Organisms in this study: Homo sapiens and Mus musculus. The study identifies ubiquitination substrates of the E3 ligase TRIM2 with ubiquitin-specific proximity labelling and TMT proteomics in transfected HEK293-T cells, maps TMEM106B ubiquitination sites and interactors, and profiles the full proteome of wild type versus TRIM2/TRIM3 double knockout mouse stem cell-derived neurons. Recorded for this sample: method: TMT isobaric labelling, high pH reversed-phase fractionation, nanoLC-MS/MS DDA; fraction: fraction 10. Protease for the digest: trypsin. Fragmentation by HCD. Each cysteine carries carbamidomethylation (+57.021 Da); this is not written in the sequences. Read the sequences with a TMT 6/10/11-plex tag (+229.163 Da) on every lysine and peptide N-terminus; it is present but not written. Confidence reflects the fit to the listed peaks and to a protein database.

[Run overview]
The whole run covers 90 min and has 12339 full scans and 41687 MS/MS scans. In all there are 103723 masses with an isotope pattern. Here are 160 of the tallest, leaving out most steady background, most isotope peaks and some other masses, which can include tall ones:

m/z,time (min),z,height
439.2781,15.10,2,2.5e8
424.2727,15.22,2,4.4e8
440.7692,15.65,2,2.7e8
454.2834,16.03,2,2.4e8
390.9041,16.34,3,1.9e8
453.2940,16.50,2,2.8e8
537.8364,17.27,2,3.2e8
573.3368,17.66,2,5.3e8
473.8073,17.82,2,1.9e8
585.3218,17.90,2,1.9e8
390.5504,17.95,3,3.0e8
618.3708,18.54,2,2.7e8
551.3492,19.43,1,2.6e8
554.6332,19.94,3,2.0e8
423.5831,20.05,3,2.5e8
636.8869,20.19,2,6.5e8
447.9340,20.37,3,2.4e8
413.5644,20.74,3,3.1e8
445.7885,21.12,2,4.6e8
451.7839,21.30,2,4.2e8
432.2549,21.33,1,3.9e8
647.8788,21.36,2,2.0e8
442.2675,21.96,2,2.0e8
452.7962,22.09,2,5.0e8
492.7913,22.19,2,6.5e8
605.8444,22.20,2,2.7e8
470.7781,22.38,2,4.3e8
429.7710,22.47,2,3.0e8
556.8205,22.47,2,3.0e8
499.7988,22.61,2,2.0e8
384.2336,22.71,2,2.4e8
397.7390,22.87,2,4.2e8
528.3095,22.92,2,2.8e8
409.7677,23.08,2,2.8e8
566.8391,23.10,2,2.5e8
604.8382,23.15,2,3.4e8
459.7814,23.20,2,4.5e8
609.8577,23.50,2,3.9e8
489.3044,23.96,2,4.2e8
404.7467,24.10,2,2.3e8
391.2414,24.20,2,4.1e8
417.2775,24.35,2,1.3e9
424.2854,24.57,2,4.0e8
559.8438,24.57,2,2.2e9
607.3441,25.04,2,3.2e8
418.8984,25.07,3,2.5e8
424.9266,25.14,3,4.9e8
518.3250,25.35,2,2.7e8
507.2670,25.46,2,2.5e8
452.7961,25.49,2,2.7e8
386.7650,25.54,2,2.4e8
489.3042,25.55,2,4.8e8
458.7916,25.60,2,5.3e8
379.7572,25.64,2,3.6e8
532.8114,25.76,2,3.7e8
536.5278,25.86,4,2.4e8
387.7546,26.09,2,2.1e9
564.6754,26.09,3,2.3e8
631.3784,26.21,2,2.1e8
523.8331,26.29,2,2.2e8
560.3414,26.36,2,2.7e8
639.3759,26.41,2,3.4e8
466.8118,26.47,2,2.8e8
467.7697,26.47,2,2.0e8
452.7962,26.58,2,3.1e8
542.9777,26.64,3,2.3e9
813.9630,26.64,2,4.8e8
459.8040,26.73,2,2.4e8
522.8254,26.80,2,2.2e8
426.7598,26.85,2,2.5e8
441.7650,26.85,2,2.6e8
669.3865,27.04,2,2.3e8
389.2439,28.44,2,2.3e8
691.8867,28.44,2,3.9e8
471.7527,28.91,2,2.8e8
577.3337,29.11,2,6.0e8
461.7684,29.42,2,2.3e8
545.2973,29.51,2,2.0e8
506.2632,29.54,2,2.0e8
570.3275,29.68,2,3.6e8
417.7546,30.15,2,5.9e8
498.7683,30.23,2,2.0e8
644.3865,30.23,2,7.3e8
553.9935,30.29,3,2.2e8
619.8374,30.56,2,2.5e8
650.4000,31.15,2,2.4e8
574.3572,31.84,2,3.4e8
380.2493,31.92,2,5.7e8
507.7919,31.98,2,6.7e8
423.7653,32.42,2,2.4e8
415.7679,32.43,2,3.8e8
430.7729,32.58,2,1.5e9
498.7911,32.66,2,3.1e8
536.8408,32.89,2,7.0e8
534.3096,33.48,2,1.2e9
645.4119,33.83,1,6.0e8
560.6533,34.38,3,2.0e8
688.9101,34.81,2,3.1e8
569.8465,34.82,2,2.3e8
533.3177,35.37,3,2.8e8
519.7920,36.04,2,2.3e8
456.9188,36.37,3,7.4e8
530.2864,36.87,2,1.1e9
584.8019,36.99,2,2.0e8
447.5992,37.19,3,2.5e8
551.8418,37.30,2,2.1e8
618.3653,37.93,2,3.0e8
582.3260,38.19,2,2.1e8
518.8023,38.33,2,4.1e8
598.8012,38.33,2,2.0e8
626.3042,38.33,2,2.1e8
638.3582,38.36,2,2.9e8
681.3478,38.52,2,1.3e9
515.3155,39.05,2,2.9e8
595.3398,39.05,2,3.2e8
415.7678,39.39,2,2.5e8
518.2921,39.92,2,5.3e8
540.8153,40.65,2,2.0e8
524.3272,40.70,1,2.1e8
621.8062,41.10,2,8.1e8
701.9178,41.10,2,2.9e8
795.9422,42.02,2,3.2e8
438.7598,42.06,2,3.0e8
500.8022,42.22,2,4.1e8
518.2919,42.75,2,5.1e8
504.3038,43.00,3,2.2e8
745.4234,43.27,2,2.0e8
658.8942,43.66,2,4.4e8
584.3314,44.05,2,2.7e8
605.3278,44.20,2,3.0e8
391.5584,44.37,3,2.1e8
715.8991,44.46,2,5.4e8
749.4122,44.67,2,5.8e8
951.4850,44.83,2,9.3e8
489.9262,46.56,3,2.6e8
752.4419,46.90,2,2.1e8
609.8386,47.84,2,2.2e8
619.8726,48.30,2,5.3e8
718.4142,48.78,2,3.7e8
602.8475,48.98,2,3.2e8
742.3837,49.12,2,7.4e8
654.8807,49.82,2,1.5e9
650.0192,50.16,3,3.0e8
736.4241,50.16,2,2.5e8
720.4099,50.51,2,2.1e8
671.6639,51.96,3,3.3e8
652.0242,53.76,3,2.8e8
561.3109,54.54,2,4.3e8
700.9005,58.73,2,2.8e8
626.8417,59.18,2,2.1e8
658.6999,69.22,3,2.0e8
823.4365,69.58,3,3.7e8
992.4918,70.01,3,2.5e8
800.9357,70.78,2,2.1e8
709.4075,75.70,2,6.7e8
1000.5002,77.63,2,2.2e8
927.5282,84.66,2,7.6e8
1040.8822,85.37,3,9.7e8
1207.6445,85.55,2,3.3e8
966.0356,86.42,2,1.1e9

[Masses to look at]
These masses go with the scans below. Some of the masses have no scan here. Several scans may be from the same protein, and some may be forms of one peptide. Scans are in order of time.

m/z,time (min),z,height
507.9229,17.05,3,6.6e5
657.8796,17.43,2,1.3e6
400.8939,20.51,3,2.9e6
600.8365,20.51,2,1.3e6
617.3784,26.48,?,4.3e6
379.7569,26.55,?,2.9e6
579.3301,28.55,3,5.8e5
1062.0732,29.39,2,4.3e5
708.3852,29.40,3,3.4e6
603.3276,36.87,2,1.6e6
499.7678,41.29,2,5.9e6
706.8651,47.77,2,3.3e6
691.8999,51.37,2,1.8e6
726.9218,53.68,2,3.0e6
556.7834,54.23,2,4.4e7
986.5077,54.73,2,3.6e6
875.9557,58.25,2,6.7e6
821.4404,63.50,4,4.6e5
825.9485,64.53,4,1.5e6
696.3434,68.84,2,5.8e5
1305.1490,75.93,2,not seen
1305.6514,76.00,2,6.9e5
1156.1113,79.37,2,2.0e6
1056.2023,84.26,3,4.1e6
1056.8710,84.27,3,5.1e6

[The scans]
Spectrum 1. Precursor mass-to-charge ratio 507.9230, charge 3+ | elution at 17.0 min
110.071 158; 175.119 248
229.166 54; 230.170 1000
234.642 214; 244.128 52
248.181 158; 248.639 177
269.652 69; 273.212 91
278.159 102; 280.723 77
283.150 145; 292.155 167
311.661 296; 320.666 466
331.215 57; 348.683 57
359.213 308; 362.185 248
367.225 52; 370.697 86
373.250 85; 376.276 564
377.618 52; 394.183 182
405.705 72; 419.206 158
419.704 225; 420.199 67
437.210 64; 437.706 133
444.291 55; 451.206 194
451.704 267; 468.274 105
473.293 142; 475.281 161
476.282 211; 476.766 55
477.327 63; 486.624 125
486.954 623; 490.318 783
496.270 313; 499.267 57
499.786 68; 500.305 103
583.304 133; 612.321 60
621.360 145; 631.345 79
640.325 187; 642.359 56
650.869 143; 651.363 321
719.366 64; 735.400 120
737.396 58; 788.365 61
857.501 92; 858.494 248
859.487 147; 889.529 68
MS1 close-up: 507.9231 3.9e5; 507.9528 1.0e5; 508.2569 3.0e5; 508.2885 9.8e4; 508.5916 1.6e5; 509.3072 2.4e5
Match: EHSGM[Oxidation]NMNK [high]
From: RNA binding motif protein 6 (Rbm6, S4R1W5)
Assignments: 110.07 is imm(H) | 230.17 is tag ion | 248.64 is b2^2 | 283.15 is b3-H2O^2 | 292.16 is b3^2 | 311.66 is b4-H2O^2 | 320.67 is b4^2 | 331.22 is a1 | 359.21 is b1 | 376.28 is y1 | 394.18 is b5^2 | 451.21 is b6^2 | 468.27 is a2 | 473.29 is y2-NH3 | 490.32 is y2 | 496.27 is b2 | 583.30 is b3 | 621.36 is y3 | 640.33 is b4 | 735.40 is y4

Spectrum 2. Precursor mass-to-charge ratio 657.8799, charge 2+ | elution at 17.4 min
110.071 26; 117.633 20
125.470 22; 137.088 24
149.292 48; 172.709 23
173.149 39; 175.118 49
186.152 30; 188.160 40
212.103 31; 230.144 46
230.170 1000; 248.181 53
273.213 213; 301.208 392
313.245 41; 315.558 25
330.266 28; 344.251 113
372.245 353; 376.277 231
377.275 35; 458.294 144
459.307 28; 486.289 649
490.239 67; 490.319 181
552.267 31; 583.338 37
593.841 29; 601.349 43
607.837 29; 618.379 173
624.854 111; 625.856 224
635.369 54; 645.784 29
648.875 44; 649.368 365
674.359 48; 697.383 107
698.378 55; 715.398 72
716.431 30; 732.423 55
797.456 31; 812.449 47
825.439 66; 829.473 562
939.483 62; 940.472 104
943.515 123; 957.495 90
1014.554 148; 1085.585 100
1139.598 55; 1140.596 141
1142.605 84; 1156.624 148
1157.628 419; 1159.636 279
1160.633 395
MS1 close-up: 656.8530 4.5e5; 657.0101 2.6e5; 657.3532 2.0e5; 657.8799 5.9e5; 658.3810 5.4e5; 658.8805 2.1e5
Match: AANPNQNK [high]
From: ELAV-like protein 1 (Elavl1, P70372)
Assignments: 212.10 is int. NP | 230.17 is tag ion | 273.21 is a1 | 301.21 is b1 | 344.25 is a2 | 372.25 is b2 | 376.28 is y1 | 458.29 is a3 | 486.29 is b3 | 490.32 is y2 | 583.34 is b4 | 601.35 is y3-NH3 | 618.38 is y3 | 648.88 is parent-H2O^2 | 649.37 is parent-NH3^2 | 697.38 is b5 | 715.40 is y4-NH3 | 732.42 is y4 | 812.45 is y5-NH3 | 825.44 is b6 | 829.47 is y5 | 939.48 is b7 | 943.52 is y6 | 1014.55 is y7

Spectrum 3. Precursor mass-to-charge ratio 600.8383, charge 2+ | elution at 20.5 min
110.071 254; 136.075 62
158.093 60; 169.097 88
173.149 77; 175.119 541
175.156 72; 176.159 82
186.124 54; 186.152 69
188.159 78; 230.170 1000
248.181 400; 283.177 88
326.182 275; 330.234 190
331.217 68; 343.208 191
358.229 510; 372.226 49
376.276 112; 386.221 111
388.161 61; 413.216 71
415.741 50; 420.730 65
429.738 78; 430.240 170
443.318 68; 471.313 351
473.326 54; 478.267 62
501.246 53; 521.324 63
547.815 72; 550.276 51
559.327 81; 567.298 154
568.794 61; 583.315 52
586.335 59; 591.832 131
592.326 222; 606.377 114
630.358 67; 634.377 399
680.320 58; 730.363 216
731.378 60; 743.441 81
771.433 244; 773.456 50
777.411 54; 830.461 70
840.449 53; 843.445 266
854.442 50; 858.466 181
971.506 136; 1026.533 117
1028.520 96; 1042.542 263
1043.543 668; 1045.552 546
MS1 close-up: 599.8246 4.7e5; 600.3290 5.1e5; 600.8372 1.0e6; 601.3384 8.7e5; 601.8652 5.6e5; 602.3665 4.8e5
Match: QLYHSPAR [high]
From: ELAV-like protein 1 (Elavl1, P70372)
Assignments: 110.07 is imm(H) | 136.08 is imm(Y) | 158.09 is y1-NH3 | 169.10 is int. PA | 175.12 is y1 | 230.17 is tag ion | 326.18 is y3-NH3 | 330.23 is a1 | 343.21 is y3 | 358.23 is b1 | 386.22 is b4^2 | 388.16 is int. YHS | 413.22 is y4-NH3 | 420.73 is b5-H2O^2 | 429.74 is b5^2 | 430.24 is y4 | 443.32 is a2 | 471.31 is b2 | 478.27 is b6^2 | 501.25 is int. LYHS | 550.28 is y5-NH3 | 567.30 is y5 | 591.83 is parent-H2O^2 | 592.33 is parent-NH3^2 | 606.38 is a3 | 634.38 is b3 | 730.36 is y6 | 743.44 is a4 | 771.43 is b4 | 840.45 is b5-H2O | 843.45 is y7 | 858.47 is b5

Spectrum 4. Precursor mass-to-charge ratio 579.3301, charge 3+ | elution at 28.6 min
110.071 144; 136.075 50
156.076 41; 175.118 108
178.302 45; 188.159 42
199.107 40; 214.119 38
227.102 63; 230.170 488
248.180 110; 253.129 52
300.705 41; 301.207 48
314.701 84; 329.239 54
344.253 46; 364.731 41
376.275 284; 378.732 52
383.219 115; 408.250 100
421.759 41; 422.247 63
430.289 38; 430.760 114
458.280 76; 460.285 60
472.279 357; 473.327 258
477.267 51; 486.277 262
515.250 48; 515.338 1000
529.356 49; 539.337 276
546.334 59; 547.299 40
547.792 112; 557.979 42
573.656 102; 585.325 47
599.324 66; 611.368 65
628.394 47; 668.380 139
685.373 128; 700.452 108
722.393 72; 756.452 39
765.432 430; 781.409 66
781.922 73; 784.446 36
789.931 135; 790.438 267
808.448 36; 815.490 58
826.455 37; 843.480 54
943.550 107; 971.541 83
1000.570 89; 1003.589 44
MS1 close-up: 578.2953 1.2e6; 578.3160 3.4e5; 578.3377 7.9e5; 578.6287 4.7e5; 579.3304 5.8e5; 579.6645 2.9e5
Match: RLEQSQPEYK [high]
From: Cerebellar degeneration-related protein 2-like (Cdr2l, A2A6T1)
Assignments: 136.08 is imm(Y) | 230.17 is tag ion | 314.70 is b3^2 | 376.28 is y1 | 378.73 is b4^2 | 383.22 is y4^2 | 422.25 is b5^2 | 477.27 is b6-H2O^2 | 486.28 is b6^2 | 539.34 is y2 | 573.66 is parent-NH3^3 | 599.32 is b8^2 | 611.37 is b3-NH3 | 628.39 is b3 | 668.38 is y3 | 756.45 is b4 | 765.43 is y4 | 815.49 is a5 | 826.46 is b5-NH3 | 843.48 is b5 | 943.55 is a6 | 971.54 is b6

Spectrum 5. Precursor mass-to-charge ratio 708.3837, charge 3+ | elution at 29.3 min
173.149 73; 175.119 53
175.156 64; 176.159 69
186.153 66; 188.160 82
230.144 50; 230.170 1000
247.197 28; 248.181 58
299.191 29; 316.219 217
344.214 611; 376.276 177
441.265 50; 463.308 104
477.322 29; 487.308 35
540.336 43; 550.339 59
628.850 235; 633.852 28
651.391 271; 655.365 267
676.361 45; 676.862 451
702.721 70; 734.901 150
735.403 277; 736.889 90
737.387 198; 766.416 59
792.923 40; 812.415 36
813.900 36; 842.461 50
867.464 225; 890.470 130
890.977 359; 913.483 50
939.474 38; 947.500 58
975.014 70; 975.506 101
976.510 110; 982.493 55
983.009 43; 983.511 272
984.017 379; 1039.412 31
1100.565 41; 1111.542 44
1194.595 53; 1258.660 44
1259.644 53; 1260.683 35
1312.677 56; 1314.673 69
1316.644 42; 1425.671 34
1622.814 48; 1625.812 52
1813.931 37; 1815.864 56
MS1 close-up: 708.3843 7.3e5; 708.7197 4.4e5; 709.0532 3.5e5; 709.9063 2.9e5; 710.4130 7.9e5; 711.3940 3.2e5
Match: NPVDKEDTDTSSK [high]
From: RNA binding motif protein 6 (Rbm6, S4R1W5)
Assignments: 230.17 is tag ion | 316.22 is a1 | 344.21 is b1 | 376.28 is y1 | 441.27 is b2 | 463.31 is y2 | 540.34 is b3 | 550.34 is y3 | 628.85 is b7^2 | 651.39 is y4 | 655.37 is b4 | 702.72 is parent-NH3^3 | 734.90 is y9^2 | 736.89 is b9^2 | 766.42 is y5 | 867.46 is y6 | 890.47 is y12^2 | 913.48 is int. PVDKED | 982.49 is y7 | 1111.54 is y8

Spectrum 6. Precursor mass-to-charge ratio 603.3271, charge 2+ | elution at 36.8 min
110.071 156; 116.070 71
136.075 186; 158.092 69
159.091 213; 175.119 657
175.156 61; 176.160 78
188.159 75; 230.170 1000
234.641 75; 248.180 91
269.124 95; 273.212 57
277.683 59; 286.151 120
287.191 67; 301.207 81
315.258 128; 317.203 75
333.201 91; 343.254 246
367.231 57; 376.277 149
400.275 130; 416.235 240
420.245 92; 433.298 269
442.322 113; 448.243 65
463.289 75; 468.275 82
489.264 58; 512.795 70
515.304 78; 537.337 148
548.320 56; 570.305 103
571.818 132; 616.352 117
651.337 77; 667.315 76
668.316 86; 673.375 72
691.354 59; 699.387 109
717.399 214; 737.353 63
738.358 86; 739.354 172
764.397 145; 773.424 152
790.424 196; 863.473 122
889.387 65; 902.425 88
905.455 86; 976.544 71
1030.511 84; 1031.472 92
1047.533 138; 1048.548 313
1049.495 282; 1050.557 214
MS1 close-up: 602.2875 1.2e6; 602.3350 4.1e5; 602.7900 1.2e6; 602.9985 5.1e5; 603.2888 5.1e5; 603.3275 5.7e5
Match: ADVTTWQR [high]
From: Nucleolar protein 14 (Nop14, Q8R3N1)
Assignments: 158.09 is y1-NH3 | 159.09 is imm(W) | 175.12 is y1 | 230.17 is tag ion | 273.21 is a1 | 286.15 is y2-NH3 | 301.21 is b1 | 416.24 is b2 | 489.26 is y3 | 515.30 is b3 | 616.35 is b4 | 691.35 is y5 | 699.39 is b5-H2O | 717.40 is b5 | 790.42 is y6 | 905.46 is y7

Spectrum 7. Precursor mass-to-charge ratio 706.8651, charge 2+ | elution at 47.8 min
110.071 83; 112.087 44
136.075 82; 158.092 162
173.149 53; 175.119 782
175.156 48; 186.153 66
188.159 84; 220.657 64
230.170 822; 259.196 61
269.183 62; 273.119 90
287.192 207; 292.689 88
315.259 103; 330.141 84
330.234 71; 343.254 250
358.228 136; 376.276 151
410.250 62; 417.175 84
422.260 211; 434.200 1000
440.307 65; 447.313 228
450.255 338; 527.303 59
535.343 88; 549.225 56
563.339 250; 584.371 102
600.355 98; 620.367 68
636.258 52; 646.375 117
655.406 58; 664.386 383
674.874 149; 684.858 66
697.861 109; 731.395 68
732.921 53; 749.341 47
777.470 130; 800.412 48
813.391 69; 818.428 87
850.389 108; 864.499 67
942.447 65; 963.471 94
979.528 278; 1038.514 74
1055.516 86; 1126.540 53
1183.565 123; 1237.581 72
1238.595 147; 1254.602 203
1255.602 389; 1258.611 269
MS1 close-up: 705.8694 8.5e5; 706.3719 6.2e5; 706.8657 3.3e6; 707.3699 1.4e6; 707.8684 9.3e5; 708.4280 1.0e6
Match: GYLTLSDSGDR [high]
From: Soluble calcium-activated nucleotidase 1 (Cant1, Q8VCF1)
Assignments: 112.09 is imm(R-NH3) | 136.08 is imm(Y) | 158.09 is y1-NH3 | 175.12 is y1 | 230.17 is tag ion | 259.20 is a1 | 273.12 is y2-NH3 | 287.19 is b1 | 330.14 is y3-NH3 | 417.18 is y4-NH3 | 422.26 is a2 | 434.20 is y4 | 450.26 is b2 | 535.34 is a3 | 549.23 is y5 | 563.34 is b3 | 636.26 is y6 | 646.38 is b4-H2O | 664.39 is b4 | 697.86 is parent-H2O^2 | 749.34 is y7 | 777.47 is b5 | 850.39 is y8 | 864.50 is b6 | 963.47 is y9 | 979.53 is b7 | 1126.54 is y10

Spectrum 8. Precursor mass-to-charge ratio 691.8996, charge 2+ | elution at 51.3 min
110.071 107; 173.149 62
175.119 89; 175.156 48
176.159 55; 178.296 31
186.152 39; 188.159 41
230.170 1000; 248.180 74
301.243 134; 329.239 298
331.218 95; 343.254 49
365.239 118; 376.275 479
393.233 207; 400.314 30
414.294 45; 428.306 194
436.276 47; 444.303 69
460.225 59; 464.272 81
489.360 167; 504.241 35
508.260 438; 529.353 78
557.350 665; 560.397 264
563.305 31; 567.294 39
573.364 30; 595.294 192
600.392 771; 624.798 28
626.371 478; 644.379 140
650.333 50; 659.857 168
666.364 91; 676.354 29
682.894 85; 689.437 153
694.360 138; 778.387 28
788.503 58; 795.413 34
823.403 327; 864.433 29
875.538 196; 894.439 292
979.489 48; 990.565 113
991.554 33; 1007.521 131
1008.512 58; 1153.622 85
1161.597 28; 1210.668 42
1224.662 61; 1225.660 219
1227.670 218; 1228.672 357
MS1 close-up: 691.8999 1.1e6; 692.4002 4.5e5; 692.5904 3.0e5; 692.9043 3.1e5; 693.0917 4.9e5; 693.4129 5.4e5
Match: YDSVEAIK [high]
From: Semaphorin-5A (Sema5a, Q62217)
Assignments: 230.17 is tag ion | 365.24 is a1 | 376.28 is y1 | 393.23 is b1 | 489.36 is y2 | 508.26 is b2 | 560.40 is y3 | 567.29 is a3 | 595.29 is b3 | 666.36 is a4 | 676.35 is b4-H2O | 682.89 is parent-H2O^2 | 689.44 is y4 | 694.36 is b4 | 788.50 is y5 | 795.41 is a5 | 823.40 is b5 | 875.54 is y6 | 894.44 is b6 | 990.57 is y7 | 1007.52 is b7

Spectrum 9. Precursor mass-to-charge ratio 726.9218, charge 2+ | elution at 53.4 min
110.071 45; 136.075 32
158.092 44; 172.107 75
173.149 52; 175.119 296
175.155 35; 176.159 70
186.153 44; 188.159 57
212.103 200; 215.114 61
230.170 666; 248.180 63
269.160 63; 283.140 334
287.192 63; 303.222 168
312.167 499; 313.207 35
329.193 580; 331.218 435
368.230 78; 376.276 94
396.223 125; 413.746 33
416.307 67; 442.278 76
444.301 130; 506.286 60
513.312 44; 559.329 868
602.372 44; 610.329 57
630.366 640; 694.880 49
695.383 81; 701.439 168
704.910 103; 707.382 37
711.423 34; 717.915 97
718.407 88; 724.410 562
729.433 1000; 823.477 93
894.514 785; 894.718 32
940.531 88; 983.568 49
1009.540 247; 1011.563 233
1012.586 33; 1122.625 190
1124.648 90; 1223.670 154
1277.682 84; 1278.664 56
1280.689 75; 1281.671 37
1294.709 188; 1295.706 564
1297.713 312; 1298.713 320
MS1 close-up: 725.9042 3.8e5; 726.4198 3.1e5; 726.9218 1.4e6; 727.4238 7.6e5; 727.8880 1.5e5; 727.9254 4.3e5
Match: TIDAVPNAIPGR [high]
From: BUB3-interacting and GLEBS motif-containing protein ZNF207 (Znf207, Q9JMD0)
Assignments: 158.09 is y1-NH3 | 175.12 is y1 | 212.10 is int. PN | 215.11 is y2-NH3 | 230.17 is tag ion | 283.14 is int. PNA | 303.22 is a1 | 312.17 is y3-NH3 | 329.19 is y3 | 331.22 is b1 | 396.22 is int. PNAI | 416.31 is a2 | 442.28 is y4 | 444.30 is b2 | 513.31 is y5 | 559.33 is b3 | 602.37 is a4 | 610.33 is y6-NH3 | 630.37 is b4 | 701.44 is a5 | 707.38 is y7-NH3 | 711.42 is b5-H2O | 717.92 is parent-H2O^2 | 718.41 is parent-NH3^2 | 724.41 is y7 | 729.43 is b5 | 823.48 is y8 | 894.51 is y9 | 940.53 is b7 | 983.57 is a8 | 1009.54 is y10 | 1011.56 is b8 | 1122.63 is y11 | 1124.65 is b9

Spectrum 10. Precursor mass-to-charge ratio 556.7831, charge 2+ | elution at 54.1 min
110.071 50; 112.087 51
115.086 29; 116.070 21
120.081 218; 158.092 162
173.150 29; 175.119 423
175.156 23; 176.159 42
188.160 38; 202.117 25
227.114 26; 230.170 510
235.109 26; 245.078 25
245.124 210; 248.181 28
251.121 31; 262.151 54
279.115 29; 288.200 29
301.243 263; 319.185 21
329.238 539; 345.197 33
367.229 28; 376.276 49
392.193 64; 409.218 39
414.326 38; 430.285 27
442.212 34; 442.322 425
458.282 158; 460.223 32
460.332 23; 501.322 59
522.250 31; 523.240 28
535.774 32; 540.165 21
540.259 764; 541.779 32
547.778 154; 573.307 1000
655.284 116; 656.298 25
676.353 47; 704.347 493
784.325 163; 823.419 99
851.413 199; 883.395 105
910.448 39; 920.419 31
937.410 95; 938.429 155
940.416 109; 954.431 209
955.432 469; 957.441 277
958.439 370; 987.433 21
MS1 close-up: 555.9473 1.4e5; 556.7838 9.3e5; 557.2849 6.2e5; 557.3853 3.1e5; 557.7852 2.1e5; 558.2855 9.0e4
Match: VEDMFSR [high]
From: ELAV-like protein 1 (Elavl1, P70372)
Assignments: 112.09 is imm(R-NH3) | 120.08 is imm(F) | 158.09 is y1-NH3 | 175.12 is y1 | 230.17 is tag ion | 235.11 is int. FS | 245.08 is int. ED | 245.12 is y2-NH3 | 251.12 is int. MF-CO | 262.15 is y2 | 279.12 is int. MF | 301.24 is a1 | 329.24 is b1 | 392.19 is y3-NH3 | 409.22 is y3 | 430.29 is a2 | 458.28 is b2 | 522.25 is y4-H2O | 540.26 is y4 | 547.78 is parent-H2O^2 | 573.31 is b3 | 655.28 is y5 | 676.35 is a4 | 704.35 is b4 | 784.33 is y6 | 823.42 is a5 | 851.41 is b5

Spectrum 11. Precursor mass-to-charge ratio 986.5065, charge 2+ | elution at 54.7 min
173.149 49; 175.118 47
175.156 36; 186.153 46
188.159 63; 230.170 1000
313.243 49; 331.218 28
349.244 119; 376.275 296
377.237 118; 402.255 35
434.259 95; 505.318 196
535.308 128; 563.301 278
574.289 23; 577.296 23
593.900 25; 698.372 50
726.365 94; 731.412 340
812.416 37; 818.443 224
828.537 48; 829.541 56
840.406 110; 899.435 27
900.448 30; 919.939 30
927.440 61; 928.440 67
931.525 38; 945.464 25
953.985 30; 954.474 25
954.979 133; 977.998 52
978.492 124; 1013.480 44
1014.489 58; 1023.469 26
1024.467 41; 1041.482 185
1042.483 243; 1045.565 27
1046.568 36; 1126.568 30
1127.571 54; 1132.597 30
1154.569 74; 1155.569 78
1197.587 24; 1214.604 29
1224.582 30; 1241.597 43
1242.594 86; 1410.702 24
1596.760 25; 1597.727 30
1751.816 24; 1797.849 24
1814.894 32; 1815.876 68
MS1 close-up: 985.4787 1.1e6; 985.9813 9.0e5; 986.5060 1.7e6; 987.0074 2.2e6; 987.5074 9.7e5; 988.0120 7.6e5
Match: FGEYNSNISPEEK [high]
From: Nucleolar protein 14 (Nop14, Q8R3N1)
Assignments: 230.17 is tag ion | 349.24 is a1 | 376.28 is y1 | 377.24 is b1 | 434.26 is b2 | 505.32 is y2 | 535.31 is a3 | 563.30 is b3 | 698.37 is a4 | 726.37 is b4 | 731.41 is y4 | 812.42 is a5 | 818.44 is y5 | 840.41 is b5 | 927.44 is b6 | 928.44 is b6 M+1 | 931.53 is y6 | 978.00 is parent-NH3^2 | 1013.48 is a7 | 1023.47 is b7-H2O | 1041.48 is b7 | 1045.57 is y7 | 1126.57 is a8 | 1132.60 is y8 | 1154.57 is b8 | 1155.57 is b8 M+1 | 1224.58 is b9-NH3 | 1241.60 is b9

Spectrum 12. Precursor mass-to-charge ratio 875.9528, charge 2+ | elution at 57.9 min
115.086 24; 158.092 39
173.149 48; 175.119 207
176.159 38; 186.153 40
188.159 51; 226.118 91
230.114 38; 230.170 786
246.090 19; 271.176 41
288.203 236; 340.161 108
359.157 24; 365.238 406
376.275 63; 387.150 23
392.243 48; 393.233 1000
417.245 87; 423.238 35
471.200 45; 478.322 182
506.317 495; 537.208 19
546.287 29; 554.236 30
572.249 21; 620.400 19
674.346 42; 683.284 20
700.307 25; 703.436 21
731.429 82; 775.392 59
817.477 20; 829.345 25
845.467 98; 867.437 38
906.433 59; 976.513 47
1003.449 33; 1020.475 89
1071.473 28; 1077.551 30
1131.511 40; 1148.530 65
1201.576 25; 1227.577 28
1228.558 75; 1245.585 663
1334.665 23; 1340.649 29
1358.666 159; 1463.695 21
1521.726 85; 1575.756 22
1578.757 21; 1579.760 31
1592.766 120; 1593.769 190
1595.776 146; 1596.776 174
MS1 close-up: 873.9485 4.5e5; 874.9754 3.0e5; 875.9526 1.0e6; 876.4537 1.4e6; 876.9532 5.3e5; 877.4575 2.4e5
Match: YLPQNMTQEELR [high]
From: ELAV-like protein 1 (Elavl1, P70372)
Assignments: 158.09 is y1-NH3 | 175.12 is y1 | 226.12 is int. PQ | 230.11 is int. TQ | 230.17 is tag ion | 246.09 is int. NM | 271.18 is y2-NH3 | 288.20 is y2 | 340.16 is int. PQN | 359.16 is int. TQE | 365.24 is a1 | 387.15 is int. QEE | 393.23 is b1 | 417.25 is y3 | 471.20 is int. PQNM | 478.32 is a2 | 506.32 is b2 | 546.29 is y4 | 572.25 is int. PQNMT | 674.35 is y5 | 700.31 is int. PQNMTQ | 703.44 is a4 | 731.43 is b4 | 775.39 is y6 | 817.48 is a5 | 845.47 is b5 | 867.44 is parent-NH3^2 | 906.43 is y7 | 976.51 is b6 | 1003.45 is y8-NH3 | 1020.48 is y8 | 1077.55 is b7 | 1131.51 is y9-NH3 | 1148.53 is y9 | 1227.58 is y10-H2O | 1228.56 is y10-NH3 | 1245.59 is y10 | 1334.67 is b9 | 1340.65 is y11-H2O | 1358.67 is y11 | 1463.70 is b10

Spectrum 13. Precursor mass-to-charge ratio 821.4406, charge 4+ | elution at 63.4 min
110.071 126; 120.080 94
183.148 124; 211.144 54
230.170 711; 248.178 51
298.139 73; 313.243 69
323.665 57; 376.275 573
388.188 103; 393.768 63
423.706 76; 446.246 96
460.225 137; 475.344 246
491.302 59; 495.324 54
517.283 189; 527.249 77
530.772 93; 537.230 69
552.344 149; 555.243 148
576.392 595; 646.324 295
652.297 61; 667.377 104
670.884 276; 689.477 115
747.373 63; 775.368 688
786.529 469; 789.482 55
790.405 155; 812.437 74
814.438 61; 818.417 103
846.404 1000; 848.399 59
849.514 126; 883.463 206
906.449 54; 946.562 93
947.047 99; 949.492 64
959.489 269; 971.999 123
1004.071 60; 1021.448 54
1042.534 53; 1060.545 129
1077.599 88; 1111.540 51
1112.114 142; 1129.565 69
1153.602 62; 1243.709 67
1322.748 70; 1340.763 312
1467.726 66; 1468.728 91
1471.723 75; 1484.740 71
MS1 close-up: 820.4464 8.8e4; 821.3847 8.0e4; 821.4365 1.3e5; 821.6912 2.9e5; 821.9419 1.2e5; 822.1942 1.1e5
Match: SEAEEAITSFN[Ammonia-loss]GHKPPGSSEPITVK [medium]
From: ELAV-like protein 1 (Elavl1, P70372), if the peptide is right
Assignments: 110.07 is imm(H) | 120.08 is imm(F) | 183.15 is int. PI-CO | 211.14 is int. PI | 230.17 is tag ion | 376.28 is y1 | 393.77 is y5^2 | 446.25 is b2 | 475.34 is y2 | 495.32 is int. HK | 517.28 is b3 | 552.34 is int. GHK | 555.24 is int. PPGSSE | 576.39 is y3 | 646.32 is b4 | 670.88 is y11^2 | 689.48 is y4 | 747.37 is a5 | 775.37 is b5 | 786.53 is y5 | 846.40 is b6 | 849.51 is y12^2 | 946.56 is y14^2 | 959.49 is b7 | 972.00 is b14^2 | 1042.53 is b8-H2O | 1060.55 is b8 | 1112.11 is y17^2 | 1129.57 is b9-H2O | 1243.71 is y10 | 1322.75 is y11-H2O | 1340.76 is y11

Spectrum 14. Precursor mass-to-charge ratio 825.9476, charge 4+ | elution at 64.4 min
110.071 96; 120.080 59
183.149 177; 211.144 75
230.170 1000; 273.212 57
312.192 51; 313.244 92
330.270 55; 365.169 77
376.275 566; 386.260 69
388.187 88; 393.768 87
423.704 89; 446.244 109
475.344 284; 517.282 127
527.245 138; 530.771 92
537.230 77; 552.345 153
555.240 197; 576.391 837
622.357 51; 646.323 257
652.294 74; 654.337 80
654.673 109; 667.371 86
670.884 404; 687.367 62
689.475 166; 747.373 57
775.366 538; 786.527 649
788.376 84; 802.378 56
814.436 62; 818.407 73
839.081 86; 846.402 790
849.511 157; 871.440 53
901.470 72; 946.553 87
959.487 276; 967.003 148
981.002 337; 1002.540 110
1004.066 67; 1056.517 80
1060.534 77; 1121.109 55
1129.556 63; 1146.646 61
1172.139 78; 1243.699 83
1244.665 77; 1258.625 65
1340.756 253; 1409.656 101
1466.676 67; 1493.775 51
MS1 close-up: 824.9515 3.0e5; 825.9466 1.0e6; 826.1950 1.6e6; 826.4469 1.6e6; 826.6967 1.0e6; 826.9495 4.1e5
Match: SEAEEAITSFN[Deamidated]GHKPPGSSEPITVK [high]
From: ELAV-like protein 1 (Elavl1, P70372)
Assignments: 110.07 is imm(H) | 120.08 is imm(F) | 183.15 is int. PI-CO | 211.14 is int. PI | 230.17 is tag ion | 312.19 is int. PIT | 376.28 is y1 | 393.77 is y5^2 | 446.24 is b2 | 475.34 is y2 | 517.28 is b3 | 552.35 is int. GHK | 555.24 is int. PPGSSE | 576.39 is y3 | 622.36 is y10^2 | 646.32 is b4 | 654.34 is b14^3 | 654.67 is b14^3 M+1 | 667.37 is int. N[Deamidated]GHK | 670.88 is y11^2 | 689.48 is y4 | 747.37 is a5 | 775.37 is b5 | 786.53 is y5 | 802.38 is b13^2 | 818.41 is a6 | 839.08 is b20^3 | 846.40 is b6 | 849.51 is y12^2 | 871.44 is b21^3 | 946.55 is y14^2 | 959.49 is b7 | 981.00 is b14^2 | 1004.07 is y15^2 | 1060.53 is b8 | 1121.11 is y17^2 | 1129.56 is b9-H2O | 1146.65 is y9 | 1243.70 is y10 | 1340.76 is y11 | 1409.66 is b11 | 1466.68 is b12

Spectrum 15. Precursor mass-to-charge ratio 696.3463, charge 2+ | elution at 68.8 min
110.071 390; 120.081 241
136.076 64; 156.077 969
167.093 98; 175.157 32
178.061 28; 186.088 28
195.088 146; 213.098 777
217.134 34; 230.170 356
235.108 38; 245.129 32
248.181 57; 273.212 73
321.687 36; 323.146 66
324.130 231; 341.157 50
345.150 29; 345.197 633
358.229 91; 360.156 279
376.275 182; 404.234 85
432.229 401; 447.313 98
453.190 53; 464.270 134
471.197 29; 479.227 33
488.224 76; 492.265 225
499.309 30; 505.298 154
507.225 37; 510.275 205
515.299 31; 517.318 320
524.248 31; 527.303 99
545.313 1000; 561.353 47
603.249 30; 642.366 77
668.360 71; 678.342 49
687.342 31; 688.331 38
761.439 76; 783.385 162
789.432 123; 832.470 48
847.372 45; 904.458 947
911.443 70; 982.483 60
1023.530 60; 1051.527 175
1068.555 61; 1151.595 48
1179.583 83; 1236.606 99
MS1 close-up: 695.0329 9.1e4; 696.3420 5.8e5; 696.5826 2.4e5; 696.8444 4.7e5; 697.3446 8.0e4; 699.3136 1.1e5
Match: DSLPFDFQGH [fairly high]
From: RNA binding motif protein 6 (Rbm6, S4R1W5)
Assignments: 110.07 is imm(H) | 120.08 is imm(F) | 156.08 is y1 | 186.09 is int. QG | 195.09 is y2-H2O | 213.10 is y2 | 217.13 is int. PF-CO | 230.17 is tag ion | 245.13 is int. PF | 323.15 is y3-H2O | 324.13 is y3-NH3 | 341.16 is y3 | 345.20 is b1 | 360.16 is int. PFD | 404.23 is a2 | 432.23 is b2 | 471.20 is y4-NH3 | 488.22 is y4 | 507.23 is int. PFDF | 517.32 is a3 | 524.25 is y9^2 | 527.30 is b3-H2O | 545.31 is b3 | 603.25 is y5 | 642.37 is b4 | 687.34 is parent-H2O^2 | 761.44 is a5 | 789.43 is b5 | 847.37 is y7 | 904.46 is b6 | 1023.53 is a7 | 1051.53 is b7 | 1151.60 is a8 | 1179.58 is b8 | 1236.61 is b9

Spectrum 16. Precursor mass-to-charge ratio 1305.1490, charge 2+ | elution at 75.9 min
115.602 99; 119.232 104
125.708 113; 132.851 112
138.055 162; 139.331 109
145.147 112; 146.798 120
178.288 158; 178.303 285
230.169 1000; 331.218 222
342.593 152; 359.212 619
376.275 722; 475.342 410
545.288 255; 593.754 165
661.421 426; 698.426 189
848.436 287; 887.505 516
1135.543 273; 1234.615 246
Match: EWTTTTGEVMNENPEWVK [high]
From: Soluble calcium-activated nucleotidase 1 (Cant1, Q8VCF1)
Assignments: 230.17 is tag ion | 331.22 is a1 | 359.21 is b1 | 376.28 is y1 | 475.34 is y2 | 545.29 is b2 | 661.42 is y3 | 848.44 is b5 | 887.51 is y5 | 1135.54 is b8 | 1234.62 is b9

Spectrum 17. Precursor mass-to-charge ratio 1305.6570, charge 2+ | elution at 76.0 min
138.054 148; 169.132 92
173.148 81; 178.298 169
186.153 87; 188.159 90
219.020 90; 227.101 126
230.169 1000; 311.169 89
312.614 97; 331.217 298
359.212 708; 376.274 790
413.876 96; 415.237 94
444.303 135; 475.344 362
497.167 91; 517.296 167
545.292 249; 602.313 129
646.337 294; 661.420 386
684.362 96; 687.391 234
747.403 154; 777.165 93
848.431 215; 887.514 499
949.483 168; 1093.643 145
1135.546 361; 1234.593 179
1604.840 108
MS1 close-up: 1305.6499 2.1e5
Match: EWTTTTGEVMNENPEWVK selected as M+1 [high]
From: Soluble calcium-activated nucleotidase 1 (Cant1, Q8VCF1)
Assignments: 227.10 is int. PE | 230.17 is tag ion | 331.22 is a1 | 359.21 is b1 | 376.27 is y1 | 475.34 is y2 | 517.30 is a2 | 545.29 is b2 | 646.34 is b3 | 661.42 is y3 | 848.43 is b5 | 887.51 is y5 | 949.48 is b6 | 1135.55 is b8

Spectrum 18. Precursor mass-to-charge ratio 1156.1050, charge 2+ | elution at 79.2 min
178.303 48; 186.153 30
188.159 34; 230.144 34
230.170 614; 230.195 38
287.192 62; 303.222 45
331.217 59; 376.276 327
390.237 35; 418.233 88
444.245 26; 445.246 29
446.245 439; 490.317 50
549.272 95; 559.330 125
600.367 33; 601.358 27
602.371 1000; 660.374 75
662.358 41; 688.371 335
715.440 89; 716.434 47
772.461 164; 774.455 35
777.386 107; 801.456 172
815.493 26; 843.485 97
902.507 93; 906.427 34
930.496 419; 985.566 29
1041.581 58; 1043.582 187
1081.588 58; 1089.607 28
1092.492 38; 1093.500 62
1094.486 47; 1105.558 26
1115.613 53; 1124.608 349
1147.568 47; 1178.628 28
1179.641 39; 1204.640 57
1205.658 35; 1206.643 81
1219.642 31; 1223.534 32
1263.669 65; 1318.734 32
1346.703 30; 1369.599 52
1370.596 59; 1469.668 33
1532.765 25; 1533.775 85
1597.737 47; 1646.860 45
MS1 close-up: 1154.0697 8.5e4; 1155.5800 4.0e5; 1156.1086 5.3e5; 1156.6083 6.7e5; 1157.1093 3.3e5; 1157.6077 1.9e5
Match: TDIELEIYGM[Oxidation]EGIPEK [high]
From: BUB3-interacting and GLEBS motif-containing protein ZNF207 (Znf207, Q9JMD0)
Assignments: 230.17 is tag ion | 303.22 is a1 | 331.22 is b1 | 376.28 is y1 | 446.25 is b2 | 559.33 is b3 | 602.37 is y3 | 660.37 is a4 | 688.37 is b4 | 801.46 is b5 | 902.51 is a6 | 930.50 is b6 | 1041.58 is y8-CH4SO | 1043.58 is b7 | 1204.64 is y9-CH4SO | 1206.64 is b8 | 1263.67 is b9 | 1346.70 is b10-CH4SO | 1532.77 is b12-CH4SO
Likely also present: GMMIDEADEFVAGPQNK, 2+, precursor 1155.58. Ions: 418.23 is b2 | 490.32 is y2 | 549.27 is b3 | 662.36 is b4 | 777.39 is b5 | 843.49 is y6 | 906.43 is b6 | 1092.49 is b8 | 1533.78 is y12

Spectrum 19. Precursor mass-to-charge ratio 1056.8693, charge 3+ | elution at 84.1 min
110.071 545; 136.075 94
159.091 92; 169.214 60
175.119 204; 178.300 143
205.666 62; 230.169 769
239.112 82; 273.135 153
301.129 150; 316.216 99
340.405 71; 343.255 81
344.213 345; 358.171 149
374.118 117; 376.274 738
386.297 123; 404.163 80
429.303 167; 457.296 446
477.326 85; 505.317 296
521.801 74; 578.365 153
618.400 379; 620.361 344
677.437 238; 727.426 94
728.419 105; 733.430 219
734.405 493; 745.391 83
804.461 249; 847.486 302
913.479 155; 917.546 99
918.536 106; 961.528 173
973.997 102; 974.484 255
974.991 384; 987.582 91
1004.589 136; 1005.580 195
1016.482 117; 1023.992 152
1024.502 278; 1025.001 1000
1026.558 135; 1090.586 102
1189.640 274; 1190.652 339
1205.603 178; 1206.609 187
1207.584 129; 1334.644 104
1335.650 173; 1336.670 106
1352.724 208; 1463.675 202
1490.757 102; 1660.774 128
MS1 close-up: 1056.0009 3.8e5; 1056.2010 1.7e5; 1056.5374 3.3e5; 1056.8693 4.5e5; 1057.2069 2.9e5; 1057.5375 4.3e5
Match: NIYNLNEDEELTHYGQSLADIEK selected as M+2 [high]
From: Nucleolar protein 14 (Nop14, Q8R3N1)
Assignments: 110.07 is imm(H) | 136.08 is imm(Y) | 230.17 is tag ion | 239.11 is int. TH | 273.14 is int. HY-CO | 301.13 is int. HY | 316.22 is a1 | 344.21 is b1 | 374.12 is int. EDE | 376.27 is y1 | 429.30 is a2 | 457.30 is b2 | 505.32 is y2 | 618.40 is y3 | 620.36 is b3 | 733.43 is y4 | 734.41 is b4 | 745.39 is y11^2 | 804.46 is y5 | 847.49 is b5 | 917.55 is y6 | 961.53 is b6 | 1004.59 is y7 | 1090.59 is b7 | 1189.64 is y9 | 1190.65 is y9 M+1 | 1205.60 is b8 | 1206.61 is b8 M+1 | 1334.64 is b9 | 1335.65 is b9 M+1 | 1352.72 is y10 | 1463.68 is b10 | 1660.77 is b12-NH3

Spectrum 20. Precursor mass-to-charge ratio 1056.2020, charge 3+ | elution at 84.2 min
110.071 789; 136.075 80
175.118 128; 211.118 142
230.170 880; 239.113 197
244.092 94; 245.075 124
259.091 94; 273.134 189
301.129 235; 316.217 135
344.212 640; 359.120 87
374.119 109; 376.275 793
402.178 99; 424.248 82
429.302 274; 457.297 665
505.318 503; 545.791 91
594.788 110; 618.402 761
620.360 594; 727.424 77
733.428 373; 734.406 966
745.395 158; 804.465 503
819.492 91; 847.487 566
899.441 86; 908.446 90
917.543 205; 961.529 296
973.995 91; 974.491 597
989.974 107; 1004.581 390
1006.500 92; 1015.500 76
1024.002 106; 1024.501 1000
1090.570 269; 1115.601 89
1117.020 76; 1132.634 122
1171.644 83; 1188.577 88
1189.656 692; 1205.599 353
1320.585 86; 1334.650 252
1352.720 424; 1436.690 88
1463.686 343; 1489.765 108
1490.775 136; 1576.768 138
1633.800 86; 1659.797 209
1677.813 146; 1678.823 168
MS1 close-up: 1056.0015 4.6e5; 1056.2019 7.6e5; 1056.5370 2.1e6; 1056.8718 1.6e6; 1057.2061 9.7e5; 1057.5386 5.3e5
Match: NIYNLNEDEELTHYGQSLADIEK [high]
From: Nucleolar protein 14 (Nop14, Q8R3N1)
Assignments: 110.07 is imm(H) | 136.08 is imm(Y) | 211.12 is int. TH-CO | 230.17 is tag ion | 239.11 is int. TH | 244.09 is int. NE | 245.08 is int. ED | 259.09 is int. EE | 273.13 is int. HY-CO | 301.13 is int. HY | 316.22 is a1 | 344.21 is b1 | 359.12 is int. NED | 374.12 is int. EDE | 376.28 is y1 | 402.18 is int. THY | 429.30 is a2 | 457.30 is b2 | 505.32 is y2 | 618.40 is y3 | 620.36 is b3 | 733.43 is y4 | 734.41 is b4 | 745.40 is y11^2 | 804.47 is y5 | 819.49 is a5 | 847.49 is b5 | 917.54 is y6 | 961.53 is b6 | 1004.58 is y7 | 1090.57 is b7 | 1117.02 is b17-NH3^2 | 1132.63 is y8 | 1171.64 is y9-H2O | 1188.58 is b8-NH3 | 1189.66 is y9 | 1205.60 is b8 | 1334.65 is b9 | 1352.72 is y10 | 1463.69 is b10 | 1576.77 is b11 | 1659.80 is b12-H2O | 1677.81 is b12 | 1678.82 is b12 M+1

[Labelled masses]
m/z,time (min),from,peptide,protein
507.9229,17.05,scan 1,EHSGM[Oxidation]NMNK,Rbm6
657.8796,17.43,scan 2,AANPNQNK,Elavl1
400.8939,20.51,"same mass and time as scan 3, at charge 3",QLYHSPAR,Elavl1
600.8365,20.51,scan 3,QLYHSPAR,Elavl1
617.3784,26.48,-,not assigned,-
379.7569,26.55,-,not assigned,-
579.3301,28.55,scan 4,RLEQSQPEYK,Cdr2l
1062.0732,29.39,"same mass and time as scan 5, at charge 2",NPVDKEDTDTSSK,Rbm6
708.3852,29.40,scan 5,NPVDKEDTDTSSK,Rbm6
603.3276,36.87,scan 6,ADVTTWQR,Nop14
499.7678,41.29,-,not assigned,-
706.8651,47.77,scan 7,GYLTLSDSGDR,Cant1
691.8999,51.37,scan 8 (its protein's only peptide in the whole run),YDSVEAIK,Sema5a (rests on one peptide)
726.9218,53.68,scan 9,TIDAVPNAIPGR,Znf207
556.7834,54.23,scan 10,VEDMFSR,Elavl1
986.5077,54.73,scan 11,FGEYNSNISPEEK,Nop14
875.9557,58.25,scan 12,YLPQNMTQEELR,Elavl1
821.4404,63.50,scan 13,SEAEEAITSFN[Ammonia-loss]GHKPPGSSEPITVK (uncertain),"Elavl1, if the peptide is right"
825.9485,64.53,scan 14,SEAEEAITSFN[Deamidated]GHKPPGSSEPITVK,Elavl1
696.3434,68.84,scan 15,DSLPFDFQGH,Rbm6
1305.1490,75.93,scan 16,EWTTTTGEVMNENPEWVK,Cant1
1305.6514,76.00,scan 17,EWTTTTGEVMNENPEWVK selected as M+1,Cant1
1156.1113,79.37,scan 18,TDIELEIYGM[Oxidation]EGIPEK,Znf207
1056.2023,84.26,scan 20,NIYNLNEDEELTHYGQSLADIEK,Nop14
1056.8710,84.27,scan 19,NIYNLNEDEELTHYGQSLADIEK selected as M+2,Nop14

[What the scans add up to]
- Scans 1, 5 and 15: 3 peptides of RNA binding motif protein 6 (Rbm6, S4R1W5). These scans cover residues 51-60, 304-312 and 1037-1049 of its 1118 residues.
- Scans 2, 3, 10, 12 and 14: 5 peptides of ELAV-like protein 1 (Elavl1, P70372). These scans cover residues 26-37, 122-128, 158-182, 184-191 and 198-205 of its 326 residues. Scan 13 may belong here too.
- Scans 6, 11, 19 and 20: 3 peptides of Nucleolar protein 14 (Nop14, Q8R3N1). These scans cover residues 88-100, 117-139 and 657-664 of its 860 residues.
- Scans 7, 16 and 17: 2 peptides of Soluble calcium-activated nucleotidase 1 (Cant1, Q8VCF1). These scans cover residues 134-144 and 234-251 of its 403 residues.
- Scans 9 and 18: 2 peptides of BUB3-interacting and GLEBS motif-containing protein ZNF207 (Znf207, Q9JMD0). These scans cover residues 61-88 of its 495 residues.